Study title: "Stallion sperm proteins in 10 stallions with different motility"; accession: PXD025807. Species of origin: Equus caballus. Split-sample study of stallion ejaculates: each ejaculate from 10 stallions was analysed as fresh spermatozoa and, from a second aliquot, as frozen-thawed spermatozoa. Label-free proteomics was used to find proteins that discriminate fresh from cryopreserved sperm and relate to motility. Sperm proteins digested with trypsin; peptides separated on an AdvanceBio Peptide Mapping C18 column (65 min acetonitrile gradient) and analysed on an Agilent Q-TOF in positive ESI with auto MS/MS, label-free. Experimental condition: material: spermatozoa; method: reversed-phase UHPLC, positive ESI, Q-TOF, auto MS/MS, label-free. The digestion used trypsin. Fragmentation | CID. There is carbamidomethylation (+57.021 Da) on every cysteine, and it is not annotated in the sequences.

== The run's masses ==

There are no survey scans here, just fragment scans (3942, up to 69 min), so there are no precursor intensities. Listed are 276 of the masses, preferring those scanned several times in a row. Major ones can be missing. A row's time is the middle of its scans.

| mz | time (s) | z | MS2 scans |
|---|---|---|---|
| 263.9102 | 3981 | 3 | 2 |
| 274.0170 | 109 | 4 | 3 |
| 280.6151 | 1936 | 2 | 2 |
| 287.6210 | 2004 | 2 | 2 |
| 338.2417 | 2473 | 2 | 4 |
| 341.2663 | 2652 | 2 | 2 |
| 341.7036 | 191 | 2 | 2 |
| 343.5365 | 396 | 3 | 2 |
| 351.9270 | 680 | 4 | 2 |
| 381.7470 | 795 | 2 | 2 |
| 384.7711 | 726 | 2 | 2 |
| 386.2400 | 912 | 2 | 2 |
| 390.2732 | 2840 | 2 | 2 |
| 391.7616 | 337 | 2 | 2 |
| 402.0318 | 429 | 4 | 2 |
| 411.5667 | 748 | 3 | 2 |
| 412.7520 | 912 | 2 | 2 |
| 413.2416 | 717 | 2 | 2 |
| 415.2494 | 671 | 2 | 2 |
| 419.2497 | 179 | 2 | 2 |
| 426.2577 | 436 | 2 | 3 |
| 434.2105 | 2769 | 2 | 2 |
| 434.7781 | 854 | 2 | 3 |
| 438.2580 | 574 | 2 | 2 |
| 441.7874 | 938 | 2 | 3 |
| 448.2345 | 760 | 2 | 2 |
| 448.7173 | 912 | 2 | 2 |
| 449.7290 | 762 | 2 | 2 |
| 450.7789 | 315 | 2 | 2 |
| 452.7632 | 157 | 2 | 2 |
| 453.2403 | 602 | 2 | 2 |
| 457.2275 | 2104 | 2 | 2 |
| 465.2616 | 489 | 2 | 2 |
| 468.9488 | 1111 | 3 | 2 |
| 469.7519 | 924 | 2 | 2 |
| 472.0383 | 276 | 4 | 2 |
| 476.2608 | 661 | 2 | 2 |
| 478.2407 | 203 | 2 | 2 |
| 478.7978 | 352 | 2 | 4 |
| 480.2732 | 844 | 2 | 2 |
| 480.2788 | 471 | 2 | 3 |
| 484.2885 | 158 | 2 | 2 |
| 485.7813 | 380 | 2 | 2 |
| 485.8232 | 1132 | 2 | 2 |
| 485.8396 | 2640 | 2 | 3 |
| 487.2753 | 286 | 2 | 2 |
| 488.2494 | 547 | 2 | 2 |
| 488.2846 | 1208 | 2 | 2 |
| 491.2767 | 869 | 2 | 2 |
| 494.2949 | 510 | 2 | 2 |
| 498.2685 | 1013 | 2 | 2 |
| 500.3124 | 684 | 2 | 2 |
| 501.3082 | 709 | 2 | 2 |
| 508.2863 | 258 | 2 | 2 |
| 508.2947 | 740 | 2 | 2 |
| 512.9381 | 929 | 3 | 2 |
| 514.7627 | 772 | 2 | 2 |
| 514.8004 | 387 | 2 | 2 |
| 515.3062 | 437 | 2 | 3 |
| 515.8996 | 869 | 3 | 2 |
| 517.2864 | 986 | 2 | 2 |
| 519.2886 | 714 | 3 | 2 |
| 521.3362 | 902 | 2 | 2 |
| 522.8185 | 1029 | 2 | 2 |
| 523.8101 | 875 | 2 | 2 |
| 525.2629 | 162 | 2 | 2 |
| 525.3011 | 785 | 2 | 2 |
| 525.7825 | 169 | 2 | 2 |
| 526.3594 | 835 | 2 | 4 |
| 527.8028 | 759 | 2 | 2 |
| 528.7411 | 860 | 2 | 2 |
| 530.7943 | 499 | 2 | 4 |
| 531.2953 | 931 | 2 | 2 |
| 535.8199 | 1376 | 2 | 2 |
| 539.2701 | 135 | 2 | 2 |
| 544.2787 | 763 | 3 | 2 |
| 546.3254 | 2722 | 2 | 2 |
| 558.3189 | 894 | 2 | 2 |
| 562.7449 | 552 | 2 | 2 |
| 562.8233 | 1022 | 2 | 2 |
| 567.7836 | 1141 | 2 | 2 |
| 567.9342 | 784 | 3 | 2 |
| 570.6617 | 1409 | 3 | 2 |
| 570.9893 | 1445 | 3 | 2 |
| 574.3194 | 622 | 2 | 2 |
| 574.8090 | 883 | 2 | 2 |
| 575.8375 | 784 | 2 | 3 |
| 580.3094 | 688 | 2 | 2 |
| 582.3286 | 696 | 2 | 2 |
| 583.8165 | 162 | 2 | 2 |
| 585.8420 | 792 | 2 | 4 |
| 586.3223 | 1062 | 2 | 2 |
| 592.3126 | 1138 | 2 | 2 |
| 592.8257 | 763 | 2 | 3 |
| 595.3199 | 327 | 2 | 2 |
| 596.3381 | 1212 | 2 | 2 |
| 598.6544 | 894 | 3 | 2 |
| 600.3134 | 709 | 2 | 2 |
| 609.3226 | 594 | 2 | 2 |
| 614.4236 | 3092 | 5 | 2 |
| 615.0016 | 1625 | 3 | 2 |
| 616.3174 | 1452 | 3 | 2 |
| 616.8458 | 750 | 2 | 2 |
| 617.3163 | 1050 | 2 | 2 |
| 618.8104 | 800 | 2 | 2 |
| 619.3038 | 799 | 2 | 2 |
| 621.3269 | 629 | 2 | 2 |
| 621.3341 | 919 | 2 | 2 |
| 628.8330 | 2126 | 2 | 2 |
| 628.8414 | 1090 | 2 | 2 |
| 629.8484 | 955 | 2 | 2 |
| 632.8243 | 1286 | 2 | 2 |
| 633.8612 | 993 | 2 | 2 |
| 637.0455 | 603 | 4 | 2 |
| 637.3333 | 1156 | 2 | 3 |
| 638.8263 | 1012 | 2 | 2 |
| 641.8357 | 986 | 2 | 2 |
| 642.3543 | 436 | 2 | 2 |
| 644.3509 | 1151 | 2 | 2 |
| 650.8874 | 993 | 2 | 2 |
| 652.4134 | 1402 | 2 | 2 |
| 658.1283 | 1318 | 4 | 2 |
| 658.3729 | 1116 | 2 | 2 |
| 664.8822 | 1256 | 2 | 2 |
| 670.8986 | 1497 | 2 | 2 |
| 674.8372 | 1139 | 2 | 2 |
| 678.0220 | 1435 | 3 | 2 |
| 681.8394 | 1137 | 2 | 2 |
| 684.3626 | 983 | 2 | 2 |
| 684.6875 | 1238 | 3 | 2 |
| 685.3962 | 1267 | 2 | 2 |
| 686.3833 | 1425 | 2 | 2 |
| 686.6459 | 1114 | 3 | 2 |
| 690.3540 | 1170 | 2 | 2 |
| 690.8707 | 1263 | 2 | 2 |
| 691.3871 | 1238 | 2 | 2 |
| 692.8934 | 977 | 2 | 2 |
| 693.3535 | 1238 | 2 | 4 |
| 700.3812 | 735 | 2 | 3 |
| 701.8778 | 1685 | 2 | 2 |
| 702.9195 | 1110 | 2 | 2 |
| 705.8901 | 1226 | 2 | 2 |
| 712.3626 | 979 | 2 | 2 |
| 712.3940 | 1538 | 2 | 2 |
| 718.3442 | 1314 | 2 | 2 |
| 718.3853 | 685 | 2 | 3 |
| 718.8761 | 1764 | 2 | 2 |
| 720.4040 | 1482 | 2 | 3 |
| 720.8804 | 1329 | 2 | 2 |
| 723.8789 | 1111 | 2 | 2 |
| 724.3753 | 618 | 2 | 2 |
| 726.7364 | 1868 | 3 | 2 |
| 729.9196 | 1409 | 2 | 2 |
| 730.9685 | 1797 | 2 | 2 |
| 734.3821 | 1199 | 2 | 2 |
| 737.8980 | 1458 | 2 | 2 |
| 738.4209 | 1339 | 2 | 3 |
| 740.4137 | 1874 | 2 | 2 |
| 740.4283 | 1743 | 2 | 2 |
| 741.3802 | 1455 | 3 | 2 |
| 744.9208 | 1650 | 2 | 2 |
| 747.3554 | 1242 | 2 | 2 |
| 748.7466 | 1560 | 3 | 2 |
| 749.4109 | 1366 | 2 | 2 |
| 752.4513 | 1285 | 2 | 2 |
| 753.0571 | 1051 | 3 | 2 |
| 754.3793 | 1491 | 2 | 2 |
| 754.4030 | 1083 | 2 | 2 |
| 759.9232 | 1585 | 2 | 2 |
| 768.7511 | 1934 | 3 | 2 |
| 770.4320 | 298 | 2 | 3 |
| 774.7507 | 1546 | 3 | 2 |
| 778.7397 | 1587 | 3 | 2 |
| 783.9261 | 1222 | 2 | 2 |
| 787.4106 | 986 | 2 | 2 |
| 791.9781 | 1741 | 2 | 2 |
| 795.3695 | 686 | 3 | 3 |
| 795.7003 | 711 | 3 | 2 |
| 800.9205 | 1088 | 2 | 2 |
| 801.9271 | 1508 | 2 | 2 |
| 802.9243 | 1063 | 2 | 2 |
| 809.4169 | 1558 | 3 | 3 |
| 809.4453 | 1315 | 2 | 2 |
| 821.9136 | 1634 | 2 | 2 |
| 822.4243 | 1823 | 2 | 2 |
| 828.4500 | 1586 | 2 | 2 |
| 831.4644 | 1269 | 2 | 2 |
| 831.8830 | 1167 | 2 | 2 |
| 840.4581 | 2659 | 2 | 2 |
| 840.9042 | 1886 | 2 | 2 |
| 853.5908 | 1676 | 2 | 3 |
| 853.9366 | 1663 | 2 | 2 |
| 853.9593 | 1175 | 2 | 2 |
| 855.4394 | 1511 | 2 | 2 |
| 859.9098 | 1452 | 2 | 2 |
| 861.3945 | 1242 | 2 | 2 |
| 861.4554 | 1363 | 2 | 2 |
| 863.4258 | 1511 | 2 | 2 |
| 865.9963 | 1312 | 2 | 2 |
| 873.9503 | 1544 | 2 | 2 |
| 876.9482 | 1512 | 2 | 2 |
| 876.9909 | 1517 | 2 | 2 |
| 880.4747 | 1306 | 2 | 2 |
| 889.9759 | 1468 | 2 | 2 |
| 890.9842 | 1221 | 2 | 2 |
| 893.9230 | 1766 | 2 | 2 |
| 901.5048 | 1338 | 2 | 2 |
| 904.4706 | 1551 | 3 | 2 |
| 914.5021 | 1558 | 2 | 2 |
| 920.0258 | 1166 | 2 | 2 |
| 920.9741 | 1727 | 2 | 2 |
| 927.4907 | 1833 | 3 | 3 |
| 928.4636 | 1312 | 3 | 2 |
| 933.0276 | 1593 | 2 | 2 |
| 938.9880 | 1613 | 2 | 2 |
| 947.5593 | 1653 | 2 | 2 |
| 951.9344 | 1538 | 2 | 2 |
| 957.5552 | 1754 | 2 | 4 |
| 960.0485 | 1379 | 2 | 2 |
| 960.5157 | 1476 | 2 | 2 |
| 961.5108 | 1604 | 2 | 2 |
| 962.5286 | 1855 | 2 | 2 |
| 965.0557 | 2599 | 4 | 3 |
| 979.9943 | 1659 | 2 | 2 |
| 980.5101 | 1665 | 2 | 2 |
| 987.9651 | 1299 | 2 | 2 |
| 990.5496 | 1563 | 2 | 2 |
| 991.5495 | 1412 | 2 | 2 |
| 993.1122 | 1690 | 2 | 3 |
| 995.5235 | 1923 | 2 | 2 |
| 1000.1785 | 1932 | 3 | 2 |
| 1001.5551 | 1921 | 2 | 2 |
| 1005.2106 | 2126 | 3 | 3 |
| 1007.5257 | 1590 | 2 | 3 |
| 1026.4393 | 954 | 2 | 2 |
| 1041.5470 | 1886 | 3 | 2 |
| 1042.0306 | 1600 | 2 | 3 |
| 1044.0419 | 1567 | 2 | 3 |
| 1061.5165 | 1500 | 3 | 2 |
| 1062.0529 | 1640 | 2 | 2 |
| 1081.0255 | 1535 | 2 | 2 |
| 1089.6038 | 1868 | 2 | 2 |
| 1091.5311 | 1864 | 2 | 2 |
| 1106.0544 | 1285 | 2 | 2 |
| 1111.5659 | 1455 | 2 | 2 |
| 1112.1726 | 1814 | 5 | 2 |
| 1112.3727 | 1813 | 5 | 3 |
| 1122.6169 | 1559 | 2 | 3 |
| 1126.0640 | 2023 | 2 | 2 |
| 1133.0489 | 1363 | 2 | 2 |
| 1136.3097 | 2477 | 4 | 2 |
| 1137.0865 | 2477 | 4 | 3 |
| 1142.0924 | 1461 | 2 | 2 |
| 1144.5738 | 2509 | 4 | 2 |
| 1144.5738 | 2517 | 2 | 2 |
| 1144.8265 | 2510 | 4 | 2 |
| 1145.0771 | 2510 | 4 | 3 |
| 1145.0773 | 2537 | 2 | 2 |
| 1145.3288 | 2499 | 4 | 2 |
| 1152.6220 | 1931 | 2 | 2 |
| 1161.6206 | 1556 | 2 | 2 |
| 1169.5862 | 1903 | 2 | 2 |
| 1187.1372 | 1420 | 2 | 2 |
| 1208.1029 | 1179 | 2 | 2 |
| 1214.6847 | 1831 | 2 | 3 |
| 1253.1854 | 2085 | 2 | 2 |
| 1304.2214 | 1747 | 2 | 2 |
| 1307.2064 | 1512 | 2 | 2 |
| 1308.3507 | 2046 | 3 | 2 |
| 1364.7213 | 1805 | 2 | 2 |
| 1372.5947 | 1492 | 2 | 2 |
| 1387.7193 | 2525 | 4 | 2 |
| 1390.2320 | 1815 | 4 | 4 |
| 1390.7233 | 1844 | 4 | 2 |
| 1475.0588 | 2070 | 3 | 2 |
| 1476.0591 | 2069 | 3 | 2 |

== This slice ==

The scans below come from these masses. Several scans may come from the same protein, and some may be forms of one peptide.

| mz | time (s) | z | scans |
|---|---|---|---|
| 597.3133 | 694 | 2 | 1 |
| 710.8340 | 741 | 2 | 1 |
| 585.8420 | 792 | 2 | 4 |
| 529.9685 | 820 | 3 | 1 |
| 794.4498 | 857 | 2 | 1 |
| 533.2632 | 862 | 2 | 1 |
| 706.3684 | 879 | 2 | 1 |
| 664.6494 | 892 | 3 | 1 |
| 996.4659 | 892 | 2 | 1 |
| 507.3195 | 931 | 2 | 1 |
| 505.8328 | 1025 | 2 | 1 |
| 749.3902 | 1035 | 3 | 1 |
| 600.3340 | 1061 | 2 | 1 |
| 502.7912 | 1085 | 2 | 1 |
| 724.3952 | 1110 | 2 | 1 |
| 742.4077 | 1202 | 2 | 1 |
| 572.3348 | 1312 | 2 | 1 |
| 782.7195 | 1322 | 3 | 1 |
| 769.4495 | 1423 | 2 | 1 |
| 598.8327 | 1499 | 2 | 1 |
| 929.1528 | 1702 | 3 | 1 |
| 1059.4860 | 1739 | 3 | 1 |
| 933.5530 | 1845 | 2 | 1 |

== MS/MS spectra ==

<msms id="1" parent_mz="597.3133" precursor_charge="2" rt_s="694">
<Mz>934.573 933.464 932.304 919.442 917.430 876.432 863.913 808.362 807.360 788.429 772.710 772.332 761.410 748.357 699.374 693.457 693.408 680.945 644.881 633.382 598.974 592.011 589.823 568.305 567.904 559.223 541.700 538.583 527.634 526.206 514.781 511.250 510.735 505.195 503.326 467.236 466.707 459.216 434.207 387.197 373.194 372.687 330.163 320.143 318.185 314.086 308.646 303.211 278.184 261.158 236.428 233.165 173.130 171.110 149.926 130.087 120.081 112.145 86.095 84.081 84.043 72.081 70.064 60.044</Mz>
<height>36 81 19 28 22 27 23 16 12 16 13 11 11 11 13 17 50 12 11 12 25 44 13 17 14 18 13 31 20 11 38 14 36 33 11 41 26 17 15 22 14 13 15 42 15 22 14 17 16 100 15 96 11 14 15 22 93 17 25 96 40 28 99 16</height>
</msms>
Assignments:
* 303.211 = y2
* 503.326 = y4
* 761.410 = y6
* 876.432 = y7
* 933.464 = y8
* 467.236 = y8++
* 261.158 = b2
* 318.185 = b3
* 130.087 = y1-NH3
* 514.781 = y9-H2O++
* 233.165 = a2
* 330.163 = internal-ETV
* 72.081 = immonium V
* 84.043 = immonium E-H2O
* 84.081 = immonium K-NH3
* 86.095 = immonium L/I
* 120.081 = immonium F
Candidate: FLGDEETVRK
Estimated confidence: high, 98%
From: Phosphoglycerate mutase (PGAM2, A0A9L0SBP2)

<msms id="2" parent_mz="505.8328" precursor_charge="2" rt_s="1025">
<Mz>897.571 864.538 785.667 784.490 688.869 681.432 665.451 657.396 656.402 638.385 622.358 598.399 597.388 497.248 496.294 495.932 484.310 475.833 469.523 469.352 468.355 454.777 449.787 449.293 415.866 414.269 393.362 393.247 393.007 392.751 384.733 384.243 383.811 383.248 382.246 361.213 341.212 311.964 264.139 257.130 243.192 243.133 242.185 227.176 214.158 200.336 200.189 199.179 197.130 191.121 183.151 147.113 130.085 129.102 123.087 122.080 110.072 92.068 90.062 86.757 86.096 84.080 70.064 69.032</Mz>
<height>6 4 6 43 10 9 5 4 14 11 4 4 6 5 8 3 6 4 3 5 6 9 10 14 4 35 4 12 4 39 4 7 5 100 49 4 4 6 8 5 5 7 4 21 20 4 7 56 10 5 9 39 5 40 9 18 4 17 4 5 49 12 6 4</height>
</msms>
Assignments:
* 147.113 = y1
* 414.269 = y4
* 656.402 = y6
* 784.490 = y7
* 392.751 = y7++
* 897.571 = y8
* 449.293 = y8++
* 227.176 = b2
* 468.355 = b4
* 597.388 = b5
* 864.538 = b8
* 129.102 = y1-H2O
* 130.085 = y1-NH3
* 242.185 = y2-H2O
* 638.385 = y6-H2O
* 384.243 = y7-NH3++
* 199.179 = a2
* 243.133 = internal-LE
* 70.064 = immonium P
* 84.080 = immonium K-NH3
* 86.096 = immonium L/I
Candidate: LIKLEPGLK
Estimated confidence: high, 99%
From: Hydroxyacylglutathione hydrolase, mitochondrial (HAGH, A0A3Q2HK14)

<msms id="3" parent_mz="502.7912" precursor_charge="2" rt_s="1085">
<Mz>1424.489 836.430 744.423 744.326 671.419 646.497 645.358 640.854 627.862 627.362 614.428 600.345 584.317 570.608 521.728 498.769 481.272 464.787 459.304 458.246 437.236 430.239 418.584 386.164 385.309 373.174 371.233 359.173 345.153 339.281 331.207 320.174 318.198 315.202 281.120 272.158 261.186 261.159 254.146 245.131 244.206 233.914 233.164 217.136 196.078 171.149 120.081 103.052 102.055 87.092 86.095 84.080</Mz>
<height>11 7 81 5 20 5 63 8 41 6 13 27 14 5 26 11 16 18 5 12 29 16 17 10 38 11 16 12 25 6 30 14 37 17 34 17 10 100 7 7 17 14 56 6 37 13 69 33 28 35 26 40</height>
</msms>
Assignments: nothing assigned
Candidate: not identified

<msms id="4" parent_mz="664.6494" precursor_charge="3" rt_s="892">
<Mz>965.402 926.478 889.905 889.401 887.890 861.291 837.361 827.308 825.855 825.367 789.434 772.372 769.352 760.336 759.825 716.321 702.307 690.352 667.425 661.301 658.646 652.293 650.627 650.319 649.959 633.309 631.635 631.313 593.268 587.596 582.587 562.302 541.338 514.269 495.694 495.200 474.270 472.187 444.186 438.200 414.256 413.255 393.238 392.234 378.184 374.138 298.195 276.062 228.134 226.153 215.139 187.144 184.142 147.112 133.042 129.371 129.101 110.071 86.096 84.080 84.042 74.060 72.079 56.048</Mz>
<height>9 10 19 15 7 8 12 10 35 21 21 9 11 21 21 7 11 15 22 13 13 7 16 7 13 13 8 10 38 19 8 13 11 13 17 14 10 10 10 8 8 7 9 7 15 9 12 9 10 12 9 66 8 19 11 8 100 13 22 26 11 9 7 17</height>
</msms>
Assignments:
* 147.112 = y1
* 74.060 = y1++
* 378.184 = y3
* 562.302 = y5
* 690.352 = y6
* 789.434 = y7
* 926.478 = y8
* 514.269 = y9++
* 759.825 = y13++
* 825.367 = y14++
* 889.401 = y15++
* 593.268 = y15+++
* 215.139 = b2
* 474.270 = b4
* 965.402 = b8
* 772.372 = b13++
* 887.890 = b15++
* 129.101 = y1-H2O
* 187.144 = a2
* 658.646 = precursor-H2O+++
* 72.079 = immonium V
* 84.080 = immonium K-NH3
* 86.096 = immonium L/I
* 110.071 = immonium H
* 133.042 = immonium C(cam)
* 889.905 = y15++ iso1
Candidate: TLKMDCSETHVQLACAK
Estimated confidence: high, 99%
From: LRRC37A/B like protein 1 C-terminal domain-containing protein (LOC100063851, A0A9L0T5T2)

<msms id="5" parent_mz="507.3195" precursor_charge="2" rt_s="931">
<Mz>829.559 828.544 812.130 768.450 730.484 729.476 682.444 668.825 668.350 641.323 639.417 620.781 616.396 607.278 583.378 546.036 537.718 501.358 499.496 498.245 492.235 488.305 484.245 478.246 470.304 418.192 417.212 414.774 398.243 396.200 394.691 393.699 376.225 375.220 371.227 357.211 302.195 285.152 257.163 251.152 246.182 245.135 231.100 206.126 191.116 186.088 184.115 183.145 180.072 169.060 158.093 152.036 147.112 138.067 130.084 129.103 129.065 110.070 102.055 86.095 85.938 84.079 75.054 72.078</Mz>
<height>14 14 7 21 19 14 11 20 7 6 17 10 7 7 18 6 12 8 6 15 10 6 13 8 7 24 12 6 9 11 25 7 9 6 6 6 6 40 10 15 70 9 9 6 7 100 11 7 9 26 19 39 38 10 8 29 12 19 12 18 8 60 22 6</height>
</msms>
Assignments:
* 147.112 = y1
* 246.182 = y2
* 375.220 = y3
* 488.305 = y4
* 616.396 = y5
* 729.476 = y6
* 828.544 = y7
* 414.774 = y7++
* 186.088 = b2
* 285.152 = b3
* 398.243 = b4
* 639.417 = b6
* 768.450 = b7
* 130.084 = y1-NH3
* 357.211 = y3-H2O
* 470.304 = y4-H2O
* 169.060 = b2-NH3
* 376.225 = b7-NH3++
* 158.093 = a2
* 257.163 = a3
* 371.227 = internal-KLE
* 72.078 = immonium V
* 84.079 = immonium K-NH3
* 86.095 = immonium L/I
* 102.055 = immonium E
Candidate: GQVLKLEVK
Estimated confidence: high, 99%
From: ATP synthase peripheral stalk subunit OSCP, mitochondrial (ATP5PO, A0A9L0SXV8)

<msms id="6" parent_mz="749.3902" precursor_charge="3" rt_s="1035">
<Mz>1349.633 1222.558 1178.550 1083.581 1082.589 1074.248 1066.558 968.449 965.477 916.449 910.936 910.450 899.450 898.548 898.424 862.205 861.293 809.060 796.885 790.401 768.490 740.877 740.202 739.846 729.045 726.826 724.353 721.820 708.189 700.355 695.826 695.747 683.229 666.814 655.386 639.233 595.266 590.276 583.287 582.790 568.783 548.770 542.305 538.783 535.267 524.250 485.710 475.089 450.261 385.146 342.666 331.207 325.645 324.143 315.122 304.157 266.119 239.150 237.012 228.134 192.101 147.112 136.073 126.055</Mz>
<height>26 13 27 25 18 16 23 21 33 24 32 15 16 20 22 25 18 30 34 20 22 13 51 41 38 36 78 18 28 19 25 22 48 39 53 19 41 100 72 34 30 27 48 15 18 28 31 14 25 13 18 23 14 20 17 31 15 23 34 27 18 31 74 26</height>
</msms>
Assignments:
* 331.207 = y3
* 542.305 = y5
* 655.386 = y6
* 1082.589 = y10
* 582.790 = b10++
* 1349.633 = b12
* 739.846 = b13++
* 524.250 = b9-H2O++
* 666.814 = b12-NH3++
* 136.073 = immonium Y
Candidate: TGDNRKETYVGQELINPGVR
Estimated confidence: fairly high, 90%
From: Actin-like protein 7A (ACTL7A, F6R304)

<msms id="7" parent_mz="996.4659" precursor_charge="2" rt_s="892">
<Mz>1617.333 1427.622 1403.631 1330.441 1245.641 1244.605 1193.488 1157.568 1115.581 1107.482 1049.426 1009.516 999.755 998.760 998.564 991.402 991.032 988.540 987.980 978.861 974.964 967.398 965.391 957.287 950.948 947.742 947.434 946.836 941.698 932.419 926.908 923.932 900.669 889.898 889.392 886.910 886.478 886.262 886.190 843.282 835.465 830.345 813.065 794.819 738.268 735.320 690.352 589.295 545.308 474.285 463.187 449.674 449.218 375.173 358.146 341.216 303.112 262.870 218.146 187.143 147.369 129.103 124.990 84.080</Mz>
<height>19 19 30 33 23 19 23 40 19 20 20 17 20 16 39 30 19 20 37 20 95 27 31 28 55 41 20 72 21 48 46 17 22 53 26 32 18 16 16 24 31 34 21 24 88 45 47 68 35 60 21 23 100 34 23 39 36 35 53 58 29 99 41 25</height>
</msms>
Same neutral mass as scan 4, at another charge and at about the same time. Shared peaks include scan 4's b8, y6 and y15++.
Assignments:
* 218.146 = y2
* 449.218 = y4
* 690.352 = y6
* 1403.631 = y12
* 889.392 = y15++
* 589.295 = b5
* 965.391 = b8
* 1009.516 = y9-H2O
* 1049.426 = b9-NH3
* 187.143 = a2
* 84.080 = immonium K-NH3
* 889.898 = y15++ iso1
Candidate: TLKMDCSETHVQLACAK
Estimated confidence: fairly high, 90%
From: LRRC37A/B like protein 1 C-terminal domain-containing protein (LOC100063851, A0A9L0T5T2)

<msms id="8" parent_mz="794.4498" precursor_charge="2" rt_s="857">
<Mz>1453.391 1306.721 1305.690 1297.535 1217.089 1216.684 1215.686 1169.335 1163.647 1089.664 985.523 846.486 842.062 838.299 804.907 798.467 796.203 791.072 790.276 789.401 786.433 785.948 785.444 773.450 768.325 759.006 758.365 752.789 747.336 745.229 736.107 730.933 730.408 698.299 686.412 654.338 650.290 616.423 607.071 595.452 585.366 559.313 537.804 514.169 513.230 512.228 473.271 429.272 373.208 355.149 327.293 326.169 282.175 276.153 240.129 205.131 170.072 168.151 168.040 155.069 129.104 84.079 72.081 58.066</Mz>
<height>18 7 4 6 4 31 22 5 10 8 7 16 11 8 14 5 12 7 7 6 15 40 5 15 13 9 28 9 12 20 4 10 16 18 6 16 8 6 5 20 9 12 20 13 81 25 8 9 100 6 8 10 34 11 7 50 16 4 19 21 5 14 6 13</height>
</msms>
Assignments:
* 276.153 = y2
* 373.208 = y3
* 585.366 = y5
* 686.412 = y6
* 730.408 = y13++
* 559.313 = b5
* 789.401 = b7
* 1215.686 = b11
* 985.523 = b9-H2O
* 785.444 = precursor-H2O++
* 785.948 = precursor-NH3++
* 326.169 = internal-VPE
* 72.081 = immonium V
* 1216.684 = b11 iso1
Candidate: KKNTSTELTIVPEK
Estimated confidence: high, 99%
From: LRRC37A/B like protein 1 C-terminal domain-containing protein (LOC100063851, A0A9L0T5T2)

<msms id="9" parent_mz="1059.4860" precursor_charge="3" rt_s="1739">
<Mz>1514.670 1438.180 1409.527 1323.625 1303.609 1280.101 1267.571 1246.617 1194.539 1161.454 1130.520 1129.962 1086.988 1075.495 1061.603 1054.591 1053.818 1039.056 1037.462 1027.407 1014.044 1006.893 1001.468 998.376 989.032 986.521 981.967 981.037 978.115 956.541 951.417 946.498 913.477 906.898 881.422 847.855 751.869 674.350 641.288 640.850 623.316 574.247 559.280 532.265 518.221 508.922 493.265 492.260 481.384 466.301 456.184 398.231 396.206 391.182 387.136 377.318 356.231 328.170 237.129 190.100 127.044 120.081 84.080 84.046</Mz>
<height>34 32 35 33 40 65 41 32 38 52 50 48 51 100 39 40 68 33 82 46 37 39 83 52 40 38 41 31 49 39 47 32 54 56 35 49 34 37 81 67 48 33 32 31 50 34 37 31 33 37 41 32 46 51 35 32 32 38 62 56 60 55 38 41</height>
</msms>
Assignments: nothing assigned
Candidate: unassigned

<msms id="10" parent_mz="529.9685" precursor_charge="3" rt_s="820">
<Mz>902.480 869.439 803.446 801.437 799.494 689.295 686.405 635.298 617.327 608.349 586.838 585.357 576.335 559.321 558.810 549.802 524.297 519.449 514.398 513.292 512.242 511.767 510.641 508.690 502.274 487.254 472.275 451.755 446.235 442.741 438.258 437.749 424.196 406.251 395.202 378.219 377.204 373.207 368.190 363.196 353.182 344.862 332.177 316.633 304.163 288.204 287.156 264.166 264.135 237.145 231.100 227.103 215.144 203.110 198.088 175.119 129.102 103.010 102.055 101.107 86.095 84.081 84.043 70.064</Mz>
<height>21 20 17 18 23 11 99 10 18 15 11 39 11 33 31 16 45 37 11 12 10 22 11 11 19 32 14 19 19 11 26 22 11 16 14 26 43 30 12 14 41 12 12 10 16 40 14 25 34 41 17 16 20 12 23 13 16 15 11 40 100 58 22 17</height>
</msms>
The same neutral mass as scan 8, at another charge. Shared peaks include that scan's b5, y3, y5 and y6.
Assignments:
* 373.207 = y3
* 472.275 = y4
* 585.357 = y5
* 686.405 = y6
* 799.494 = y7
* 129.102 = b2++
* 559.321 = b5
* 395.202 = b7++
* 902.480 = b8
* 451.755 = b8++
* 502.274 = b9++
* 558.810 = b10++
* 608.349 = b11++
* 442.741 = b8-H2O++
* 549.802 = b10-H2O++
* 101.107 = a1
* 524.297 = precursor-NH3+++
* 227.103 = internal-PE
* 70.064 = immonium P
* 84.081 = immonium K-NH3
* 86.095 = immonium L/I
* 102.055 = immonium E
Candidate: KKNTSTELTIVPEK
Estimated confidence: high, 99%
From: LRRC37A/B like protein 1 C-terminal domain-containing protein (LOC100063851, A0A9L0T5T2)

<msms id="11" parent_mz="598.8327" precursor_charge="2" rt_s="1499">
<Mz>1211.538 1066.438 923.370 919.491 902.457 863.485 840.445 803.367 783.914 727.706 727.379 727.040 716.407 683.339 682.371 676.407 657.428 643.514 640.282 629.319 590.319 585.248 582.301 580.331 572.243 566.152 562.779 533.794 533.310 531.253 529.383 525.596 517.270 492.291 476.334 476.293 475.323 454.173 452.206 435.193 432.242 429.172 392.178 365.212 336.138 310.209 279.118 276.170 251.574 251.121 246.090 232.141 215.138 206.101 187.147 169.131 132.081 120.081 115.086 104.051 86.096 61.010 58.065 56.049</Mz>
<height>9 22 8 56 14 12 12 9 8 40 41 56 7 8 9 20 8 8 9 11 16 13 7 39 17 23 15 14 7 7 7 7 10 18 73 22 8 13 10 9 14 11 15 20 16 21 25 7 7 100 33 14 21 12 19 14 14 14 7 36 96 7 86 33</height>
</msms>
Assignments:
* 529.383 = y4
* 657.428 = y5
* 476.293 = y7++
* 533.310 = y8++
* 246.090 = b2
* 517.270 = b8-NH3++
* 590.319 = precursor-NH3++
* 86.096 = immonium L/I
* 104.051 = immonium M
* 120.081 = immonium F
Candidate: MNFFQLLRK
Estimated confidence: fairly high, 95%
From: Chromosome 1 C15orf48 homolog (A0A9R1SP88)

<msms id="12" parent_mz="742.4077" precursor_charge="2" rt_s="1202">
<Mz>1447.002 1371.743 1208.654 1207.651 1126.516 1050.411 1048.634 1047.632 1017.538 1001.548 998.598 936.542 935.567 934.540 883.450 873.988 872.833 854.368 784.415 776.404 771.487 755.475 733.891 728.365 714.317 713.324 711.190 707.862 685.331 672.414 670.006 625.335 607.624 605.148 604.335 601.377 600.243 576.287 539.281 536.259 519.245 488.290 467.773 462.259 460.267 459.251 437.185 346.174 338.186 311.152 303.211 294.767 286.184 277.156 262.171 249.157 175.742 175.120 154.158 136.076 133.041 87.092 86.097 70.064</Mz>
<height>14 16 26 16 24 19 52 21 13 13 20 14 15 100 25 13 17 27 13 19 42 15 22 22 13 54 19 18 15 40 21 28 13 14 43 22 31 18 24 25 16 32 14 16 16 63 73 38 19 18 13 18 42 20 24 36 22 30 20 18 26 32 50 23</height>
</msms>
Assignments:
* 175.120 = y1
* 303.211 = y2
* 488.290 = y4
* 601.377 = y5
* 672.414 = y6
* 771.487 = y7
* 934.540 = y8
* 467.773 = y8++
* 1047.632 = y9
* 1207.651 = y10
* 604.335 = y10++
* 277.156 = b2
* 437.185 = b3
* 713.324 = b5
* 883.450 = b7
* 286.184 = y2-NH3
* 249.157 = a2
* 733.891 = precursor-NH3++
* 600.243 = internal-YCIY
* 86.097 = immonium L/I
* 133.041 = immonium C(cam)
* 136.076 = immonium Y
Candidate: LYCIYVAIGQKR
Estimated confidence: high, 99%
From: ATP synthase subunit alpha (ATP5F1A, F6XUJ2)

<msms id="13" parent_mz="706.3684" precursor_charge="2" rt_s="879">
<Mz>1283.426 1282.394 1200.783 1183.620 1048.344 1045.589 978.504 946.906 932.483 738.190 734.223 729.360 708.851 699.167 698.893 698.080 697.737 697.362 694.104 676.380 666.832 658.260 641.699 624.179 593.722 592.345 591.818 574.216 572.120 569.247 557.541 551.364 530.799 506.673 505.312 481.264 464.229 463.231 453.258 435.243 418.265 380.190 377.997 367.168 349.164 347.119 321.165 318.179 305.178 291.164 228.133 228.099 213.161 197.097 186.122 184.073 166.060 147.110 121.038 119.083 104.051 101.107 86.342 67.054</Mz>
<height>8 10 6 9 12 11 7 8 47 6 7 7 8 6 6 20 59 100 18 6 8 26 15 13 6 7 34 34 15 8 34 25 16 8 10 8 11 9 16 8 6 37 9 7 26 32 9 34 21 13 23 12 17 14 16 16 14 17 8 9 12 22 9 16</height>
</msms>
Assignments:
* 147.110 = y1
* 305.178 = y3
* 418.265 = y4
* 932.483 = y9
* 1045.589 = y10
* 591.818 = y11++
* 367.168 = b3
* 676.380 = b6
* 186.122 = y2-H2O
* 349.164 = b3-H2O
* 463.231 = b4-NH3
* 697.362 = precursor-H2O++
* 101.107 = immonium K
Candidate: QTHLPVTCGITGK
Estimated confidence: high, 99%
From: Uncharacterized protein (LOC100629521, A0A3Q2KZ83)

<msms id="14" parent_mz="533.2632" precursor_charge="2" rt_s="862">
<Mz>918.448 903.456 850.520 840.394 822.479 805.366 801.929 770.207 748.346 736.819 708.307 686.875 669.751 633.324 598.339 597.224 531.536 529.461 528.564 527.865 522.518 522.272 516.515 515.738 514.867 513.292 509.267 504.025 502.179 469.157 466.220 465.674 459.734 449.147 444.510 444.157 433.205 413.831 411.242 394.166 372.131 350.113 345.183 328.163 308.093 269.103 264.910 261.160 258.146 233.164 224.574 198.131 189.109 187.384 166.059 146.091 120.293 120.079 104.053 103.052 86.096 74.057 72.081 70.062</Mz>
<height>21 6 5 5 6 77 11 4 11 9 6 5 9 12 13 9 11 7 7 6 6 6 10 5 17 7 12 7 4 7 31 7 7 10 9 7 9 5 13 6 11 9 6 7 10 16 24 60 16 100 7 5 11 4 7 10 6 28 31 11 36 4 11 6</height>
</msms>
Against scan 1, the neutral mass is about 128.10 Da lighter. The peaks in common include that scan's b2. Shifted by that mass: that scan's y6 to 633.324 (y5 here), y7 to 748.346 (y6 here), y8 to 805.366 (y7 here).
Assignments:
* 633.324 = y5
* 748.346 = y6
* 805.366 = y7
* 918.448 = y8
* 459.734 = y8++
* 261.160 = b2
* 433.205 = b4
* 233.164 = a2
* 72.081 = immonium V
* 86.096 = immonium L/I
* 120.079 = immonium F
Candidate: FLGDEETVR
Estimated confidence: fairly high, 95%
From: Phosphoglycerate mutase (PGAM2, A0A9L0SBP2)

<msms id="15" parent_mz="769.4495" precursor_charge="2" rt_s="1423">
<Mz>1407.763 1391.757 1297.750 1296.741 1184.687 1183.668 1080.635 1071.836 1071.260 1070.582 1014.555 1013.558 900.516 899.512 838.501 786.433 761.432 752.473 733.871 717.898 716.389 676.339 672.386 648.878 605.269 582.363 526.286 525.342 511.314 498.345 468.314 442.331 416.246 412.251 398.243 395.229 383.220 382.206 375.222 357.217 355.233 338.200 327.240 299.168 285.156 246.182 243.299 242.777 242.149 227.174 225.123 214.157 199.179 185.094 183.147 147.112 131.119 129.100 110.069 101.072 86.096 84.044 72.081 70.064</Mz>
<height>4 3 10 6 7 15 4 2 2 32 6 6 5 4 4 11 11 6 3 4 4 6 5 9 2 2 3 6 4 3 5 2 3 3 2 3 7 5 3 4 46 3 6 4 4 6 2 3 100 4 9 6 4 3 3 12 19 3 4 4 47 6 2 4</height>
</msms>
Assignments:
* 147.112 = y1
* 246.182 = y2
* 375.222 = y3
* 672.386 = y6
* 786.433 = y7
* 899.512 = y8
* 1013.558 = y10
* 1070.582 = y11
* 1183.668 = y12
* 1296.741 = y13
* 648.878 = y13++
* 242.149 = b2
* 355.233 = b3
* 468.314 = b4
* 525.342 = b5
* 582.363 = b6
* 752.473 = b8
* 129.100 = y1-H2O
* 357.217 = y3-H2O
* 1407.763 = y14-NH3
* 225.123 = b2-NH3
* 214.157 = a2
* 327.240 = a3
* 185.094 = internal-SP
* 199.179 = internal-II-CO
* 227.174 = internal-II
* 285.156 = internal-GIN
* 412.251 = internal-QIIG
* 70.064 = immonium P
* 72.081 = immonium V
* 84.044 = immonium E-H2O
* 86.096 = immonium L/I
* 900.516 = y8 iso1
* 1014.555 = y10 iso1
* 1297.750 = y13 iso1
Candidate: LQIIGGGINSPLEVK
Estimated confidence: high, 99%
From: Testis expressed 101 (TEX101, F7CM64)

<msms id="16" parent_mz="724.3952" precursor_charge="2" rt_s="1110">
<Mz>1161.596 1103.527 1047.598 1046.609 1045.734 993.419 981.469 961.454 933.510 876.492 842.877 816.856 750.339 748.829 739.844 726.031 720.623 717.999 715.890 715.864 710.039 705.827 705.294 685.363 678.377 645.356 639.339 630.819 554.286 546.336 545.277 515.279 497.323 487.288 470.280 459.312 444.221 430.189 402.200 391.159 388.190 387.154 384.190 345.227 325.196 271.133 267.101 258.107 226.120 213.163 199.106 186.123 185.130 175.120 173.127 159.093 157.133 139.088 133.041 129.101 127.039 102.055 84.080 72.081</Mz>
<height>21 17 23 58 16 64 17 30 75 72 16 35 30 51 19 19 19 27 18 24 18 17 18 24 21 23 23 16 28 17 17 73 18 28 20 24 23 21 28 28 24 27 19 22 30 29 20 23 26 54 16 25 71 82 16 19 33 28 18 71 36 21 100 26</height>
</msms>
Assignments:
* 175.120 = y1
* 345.227 = y3
* 876.492 = y8
* 933.510 = y9
* 1046.609 = y10
* 645.356 = y12++
* 402.200 = b4
* 515.279 = b5
* 384.190 = b4-H2O
* 554.286 = b6-H2O
* 487.288 = a5
* 715.890 = precursor-NH3++
* 226.120 = internal-GPA
* 84.080 = immonium K-NH3
Candidate: TGKDLGPAYSILGR
Estimated confidence: fairly high, 90%
From: Ciliary microtubule associated protein 1A (CIMAP1A, F7E390)

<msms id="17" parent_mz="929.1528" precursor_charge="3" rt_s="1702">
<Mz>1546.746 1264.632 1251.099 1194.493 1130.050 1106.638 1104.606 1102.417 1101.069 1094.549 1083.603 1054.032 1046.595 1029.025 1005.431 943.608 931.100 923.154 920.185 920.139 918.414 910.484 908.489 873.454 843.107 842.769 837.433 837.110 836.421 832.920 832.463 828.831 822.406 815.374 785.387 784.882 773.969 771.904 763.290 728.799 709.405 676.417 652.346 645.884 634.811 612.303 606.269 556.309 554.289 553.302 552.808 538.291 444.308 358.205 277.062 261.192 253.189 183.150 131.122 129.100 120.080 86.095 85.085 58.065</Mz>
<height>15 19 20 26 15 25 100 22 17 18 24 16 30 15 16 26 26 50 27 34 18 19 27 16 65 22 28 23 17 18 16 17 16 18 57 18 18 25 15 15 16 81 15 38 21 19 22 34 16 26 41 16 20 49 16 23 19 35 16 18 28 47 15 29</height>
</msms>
Assignments:
* 1104.606 = y10
* 552.808 = y10++
* 556.309 = b6
* 832.463 = b8
* 538.291 = b11++
* 784.882 = b16++
* 832.920 = b17-NH3++
* 923.154 = precursor-H2O+++
* 553.302 = internal-PADLGV
* 86.095 = immonium L/I
* 120.080 = immonium F
Candidate: AAEKGVYIVGSSGFDSIPADLGVIYTR
Estimated confidence: low, 60%
From: Saccharopine dehydrogenase-like oxidoreductase (SCCPDH, F6VHF2), if the peptide is right

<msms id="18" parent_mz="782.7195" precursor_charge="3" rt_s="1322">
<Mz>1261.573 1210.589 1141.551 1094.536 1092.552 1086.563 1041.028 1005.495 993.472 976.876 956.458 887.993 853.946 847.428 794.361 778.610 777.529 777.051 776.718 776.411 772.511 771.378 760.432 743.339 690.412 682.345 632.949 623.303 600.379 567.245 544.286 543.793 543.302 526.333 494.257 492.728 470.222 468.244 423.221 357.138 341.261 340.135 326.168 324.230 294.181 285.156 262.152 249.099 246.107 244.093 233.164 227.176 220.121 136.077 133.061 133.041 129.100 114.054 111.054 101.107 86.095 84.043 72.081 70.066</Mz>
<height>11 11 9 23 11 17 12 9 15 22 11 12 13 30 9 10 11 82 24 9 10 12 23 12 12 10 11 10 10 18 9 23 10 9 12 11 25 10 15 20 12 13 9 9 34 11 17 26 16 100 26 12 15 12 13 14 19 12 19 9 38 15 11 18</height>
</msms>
Assignments:
* 262.152 = y2
* 1005.495 = y9
* 1041.028 = y19++
* 492.728 = b9++
* 249.099 = b2-NH3
* 1210.589 = b11-H2O
* 776.718 = precursor-H2O+++
* 777.051 = precursor-NH3+++
* 285.156 = internal-IGN
* 72.081 = immonium V
* 84.043 = immonium E-H2O
* 86.095 = immonium L/I
* 101.107 = immonium K
Candidate: QHSSSNMVIMLIGNKSDLESR
Estimated confidence: low, 60%
From: RAB2B, member RAS oncogene family (RAB2B, F7AWD2), if the peptide is right

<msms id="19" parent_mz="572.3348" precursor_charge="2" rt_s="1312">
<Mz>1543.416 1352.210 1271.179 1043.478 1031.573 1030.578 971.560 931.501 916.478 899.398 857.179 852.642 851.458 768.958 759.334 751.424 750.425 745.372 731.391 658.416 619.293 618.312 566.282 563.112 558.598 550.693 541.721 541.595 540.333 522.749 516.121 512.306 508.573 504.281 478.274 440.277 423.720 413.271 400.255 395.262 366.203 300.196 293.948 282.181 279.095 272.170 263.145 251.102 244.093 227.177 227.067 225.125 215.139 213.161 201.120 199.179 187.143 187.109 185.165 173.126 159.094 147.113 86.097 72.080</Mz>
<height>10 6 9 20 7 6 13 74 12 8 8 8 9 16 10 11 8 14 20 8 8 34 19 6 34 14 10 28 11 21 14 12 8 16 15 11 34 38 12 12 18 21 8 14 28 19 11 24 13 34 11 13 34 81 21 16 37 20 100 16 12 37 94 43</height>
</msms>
Assignments:
* 147.113 = y1
* 618.312 = y5
* 731.391 = y6
* 366.203 = y6++
* 931.501 = y8
* 1030.578 = y9
* 213.161 = b2
* 300.196 = b3
* 413.271 = b4
* 282.181 = b3-H2O
* 395.262 = b4-H2O
* 751.424 = b7-H2O
* 185.165 = a2
* 187.109 = internal-VS
* 199.179 = internal-II-CO
* 227.177 = internal-II
* 244.093 = internal-DQ
* 72.080 = immonium V
* 86.097 = immonium L/I
* 1031.573 = y9 iso1
Candidate: LVSIIDQIDK
Estimated confidence: high, 99%
From: Radial spoke head protein 9 homolog (RSPH9, A0A9L0TK33)

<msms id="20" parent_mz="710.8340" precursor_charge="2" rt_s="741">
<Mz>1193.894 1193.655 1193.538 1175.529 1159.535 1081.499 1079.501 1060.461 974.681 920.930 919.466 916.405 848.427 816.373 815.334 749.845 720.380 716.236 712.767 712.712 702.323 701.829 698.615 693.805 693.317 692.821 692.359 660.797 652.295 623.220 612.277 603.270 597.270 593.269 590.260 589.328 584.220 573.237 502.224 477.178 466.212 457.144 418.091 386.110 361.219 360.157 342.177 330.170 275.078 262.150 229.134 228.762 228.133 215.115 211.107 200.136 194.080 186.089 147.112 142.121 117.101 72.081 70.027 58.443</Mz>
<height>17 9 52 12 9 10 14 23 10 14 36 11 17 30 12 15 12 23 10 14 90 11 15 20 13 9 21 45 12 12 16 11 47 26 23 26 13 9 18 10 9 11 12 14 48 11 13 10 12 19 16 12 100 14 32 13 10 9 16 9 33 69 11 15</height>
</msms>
Assignments:
* 262.150 = y2
* 361.219 = y3
* 589.328 = y5
* 720.380 = y6
* 848.427 = y7
* 919.466 = y8
* 1079.501 = y9
* 1193.538 = y10
* 597.270 = y10++
* 228.133 = b2
* 342.177 = b3
* 573.237 = b5
* 1060.461 = b9
* 1159.535 = b10
* 1175.529 = y10-H2O
* 652.295 = y11-H2O++
* 211.107 = b2-NH3
* 200.136 = a2
* 701.829 = precursor-H2O++
* 702.323 = precursor-NH3++
* 275.078 = internal-NC
* 360.157 = internal-MEV
* 72.081 = immonium V
Candidate: VQNCAQMEVVSR
Estimated confidence: high, 99%
From: Dpy-19 like 2 (DPY19L2, A0A3Q2GVU4)

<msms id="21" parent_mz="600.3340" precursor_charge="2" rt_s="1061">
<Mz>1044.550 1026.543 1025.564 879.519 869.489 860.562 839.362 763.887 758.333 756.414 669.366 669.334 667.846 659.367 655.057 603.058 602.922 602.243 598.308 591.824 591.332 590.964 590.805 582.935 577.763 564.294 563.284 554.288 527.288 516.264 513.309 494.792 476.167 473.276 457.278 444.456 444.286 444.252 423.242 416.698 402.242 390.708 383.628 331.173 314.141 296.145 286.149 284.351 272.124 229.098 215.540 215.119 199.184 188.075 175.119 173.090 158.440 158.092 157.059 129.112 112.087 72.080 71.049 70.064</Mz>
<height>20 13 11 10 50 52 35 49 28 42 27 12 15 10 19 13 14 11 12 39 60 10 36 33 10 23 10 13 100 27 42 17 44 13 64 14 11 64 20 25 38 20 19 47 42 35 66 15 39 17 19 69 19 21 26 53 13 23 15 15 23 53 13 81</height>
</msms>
Assignments:
* 175.119 = y1
* 402.242 = y4
* 473.276 = y5
* 659.367 = y6
* 756.414 = y7
* 869.489 = y8
* 513.309 = y9++
* 331.173 = b3
* 444.252 = b4
* 1025.564 = b10
* 158.092 = y1-NH3
* 286.149 = y3-NH3
* 157.059 = b2-H2O
* 314.141 = b3-NH3
* 390.708 = b7-H2O++
* 591.332 = precursor-H2O++
* 591.824 = precursor-NH3++
* 70.064 = immonium P
* 72.080 = immonium V
* 112.087 = immonium R-NH3
Candidate: SSRLPWAVAGR
Estimated confidence: high, 99%
From: Saccharopine dehydrogenase-like oxidoreductase (SCCPDH, F6VHF2)

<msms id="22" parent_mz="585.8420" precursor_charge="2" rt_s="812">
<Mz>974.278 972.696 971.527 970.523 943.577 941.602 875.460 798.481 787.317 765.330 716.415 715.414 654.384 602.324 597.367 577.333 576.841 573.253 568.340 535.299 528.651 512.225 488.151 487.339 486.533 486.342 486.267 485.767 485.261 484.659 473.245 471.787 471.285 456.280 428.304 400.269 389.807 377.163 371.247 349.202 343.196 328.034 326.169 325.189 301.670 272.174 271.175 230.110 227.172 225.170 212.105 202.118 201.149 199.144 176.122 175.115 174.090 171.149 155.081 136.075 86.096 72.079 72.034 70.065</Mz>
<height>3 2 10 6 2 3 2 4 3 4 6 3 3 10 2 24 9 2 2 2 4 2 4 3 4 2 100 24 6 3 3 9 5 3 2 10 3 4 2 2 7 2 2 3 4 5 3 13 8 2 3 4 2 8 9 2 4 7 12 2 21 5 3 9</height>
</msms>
Assignments:
* 272.174 = y2
* 400.269 = y3
* 602.324 = y5
* 301.670 = y5++
* 715.414 = y6
* 471.285 = y8++
* 230.110 = b2
* 343.196 = b3
* 456.280 = b4
* 349.202 = y6-H2O++
* 212.105 = b2-H2O
* 325.189 = b3-H2O
* 326.169 = b3-NH3
* 202.118 = a2
* 576.841 = precursor-H2O++
* 577.333 = precursor-NH3++
* 70.065 = immonium P
* 86.096 = immonium L/I
Candidate: QTLLLSDKPR
Estimated confidence: fairly high, 90%
From: a variant or close relative of Uncharacterized protein (LOC100629521, A0A3Q2KZ83)

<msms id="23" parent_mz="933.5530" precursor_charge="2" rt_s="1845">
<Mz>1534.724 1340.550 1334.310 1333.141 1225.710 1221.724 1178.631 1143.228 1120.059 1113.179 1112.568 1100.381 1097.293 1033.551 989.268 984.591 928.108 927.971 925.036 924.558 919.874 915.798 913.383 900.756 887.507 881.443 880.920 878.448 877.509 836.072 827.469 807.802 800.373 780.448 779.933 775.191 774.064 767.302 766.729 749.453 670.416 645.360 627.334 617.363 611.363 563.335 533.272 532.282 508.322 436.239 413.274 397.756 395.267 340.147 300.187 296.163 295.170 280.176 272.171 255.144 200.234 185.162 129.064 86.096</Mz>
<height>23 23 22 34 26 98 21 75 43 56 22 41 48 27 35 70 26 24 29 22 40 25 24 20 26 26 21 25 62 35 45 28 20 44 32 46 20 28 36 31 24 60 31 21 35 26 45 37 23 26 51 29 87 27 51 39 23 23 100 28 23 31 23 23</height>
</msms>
Assignments:
* 272.171 = y2
* 670.416 = y6
* 984.591 = y9
* 1225.710 = y11
* 827.469 = y15++
* 300.187 = b3
* 413.274 = b4
* 563.335 = b10++
* 255.144 = y2-NH3
* 395.267 = b4-H2O
* 185.162 = a2
* 924.558 = precursor-H2O++
* 925.036 = precursor-NH3++
* 86.096 = immonium L/I
Candidate: LVSIIDQIDKAVSVIPR
Estimated confidence: high, 99%
From: Radial spoke head protein 9 homolog (RSPH9, A0A9L0TK33)

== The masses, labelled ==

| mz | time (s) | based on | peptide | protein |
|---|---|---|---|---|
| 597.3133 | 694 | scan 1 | FLGDEETVRK | PGAM2 |
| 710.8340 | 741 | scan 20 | VQNCAQMEVVSR | DPY19L2 |
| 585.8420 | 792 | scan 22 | QTLLLSDKPR | a variant or close relative of Uncharacterized protein (A0A3Q2KZ83) |
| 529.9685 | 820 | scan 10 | KKNTSTELTIVPEK | LRRC37A/B like protein 1 C-terminal domain-containing protein (A0A9L0T5T2) |
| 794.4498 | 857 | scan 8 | KKNTSTELTIVPEK | LRRC37A/B like protein 1 C-terminal domain-containing protein (A0A9L0T5T2) |
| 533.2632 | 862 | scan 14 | FLGDEETVR | PGAM2 |
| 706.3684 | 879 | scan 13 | QTHLPVTCGITGK | Uncharacterized protein (A0A3Q2KZ83) |
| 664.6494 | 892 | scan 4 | TLKMDCSETHVQLACAK | LRRC37A/B like protein 1 C-terminal domain-containing protein (A0A9L0T5T2) |
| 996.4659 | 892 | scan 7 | TLKMDCSETHVQLACAK | LRRC37A/B like protein 1 C-terminal domain-containing protein (A0A9L0T5T2) |
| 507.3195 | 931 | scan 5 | GQVLKLEVK | ATP5PO |
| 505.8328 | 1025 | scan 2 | LIKLEPGLK | HAGH |
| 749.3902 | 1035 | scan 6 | TGDNRKETYVGQELINPGVR | ACTL7A |
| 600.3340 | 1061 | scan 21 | SSRLPWAVAGR | SCCPDH |
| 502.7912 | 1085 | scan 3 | no label | - |
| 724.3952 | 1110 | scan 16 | TGKDLGPAYSILGR | CIMAP1A |
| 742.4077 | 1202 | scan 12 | LYCIYVAIGQKR | ATP5F1A |
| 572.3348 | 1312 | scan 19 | LVSIIDQIDK | RSPH9 |
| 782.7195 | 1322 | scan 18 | QHSSSNMVIMLIGNKSDLESR (uncertain) | RAB2B, if the peptide is right |
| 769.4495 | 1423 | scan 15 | LQIIGGGINSPLEVK | TEX101 |
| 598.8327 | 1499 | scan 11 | MNFFQLLRK | Chromosome 1 C15orf48 homolog (A0A9R1SP88) |
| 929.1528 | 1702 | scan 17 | AAEKGVYIVGSSGFDSIPADLGVIYTR (uncertain) | SCCPDH, if the peptide is right |
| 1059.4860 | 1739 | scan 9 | no label | - |
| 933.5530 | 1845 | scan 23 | LVSIIDQIDKAVSVIPR | RSPH9 |

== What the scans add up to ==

- Scans 1 and 14: 2 peptides of Phosphoglycerate mutase (PGAM2, A0A9L0SBP2). These scans cover residues 232-241 of its 253 residues.
- Scans 4, 7, 8 and 10: 2 peptides of LRRC37A/B like protein 1 C-terminal domain-containing protein (LOC100063851, A0A9L0T5T2). These scans cover residues 1330-1343 and 1843-1859 of its 2060 residues.
- Scans 13 and 22: 2 peptides of Uncharacterized protein (LOC100629521, A0A3Q2KZ83) or of its close relatives.
- Scans 19 and 23: 2 peptides of Radial spoke head protein 9 homolog (RSPH9, A0A9L0TK33). These scans cover residues 140-156 of its 416 residues.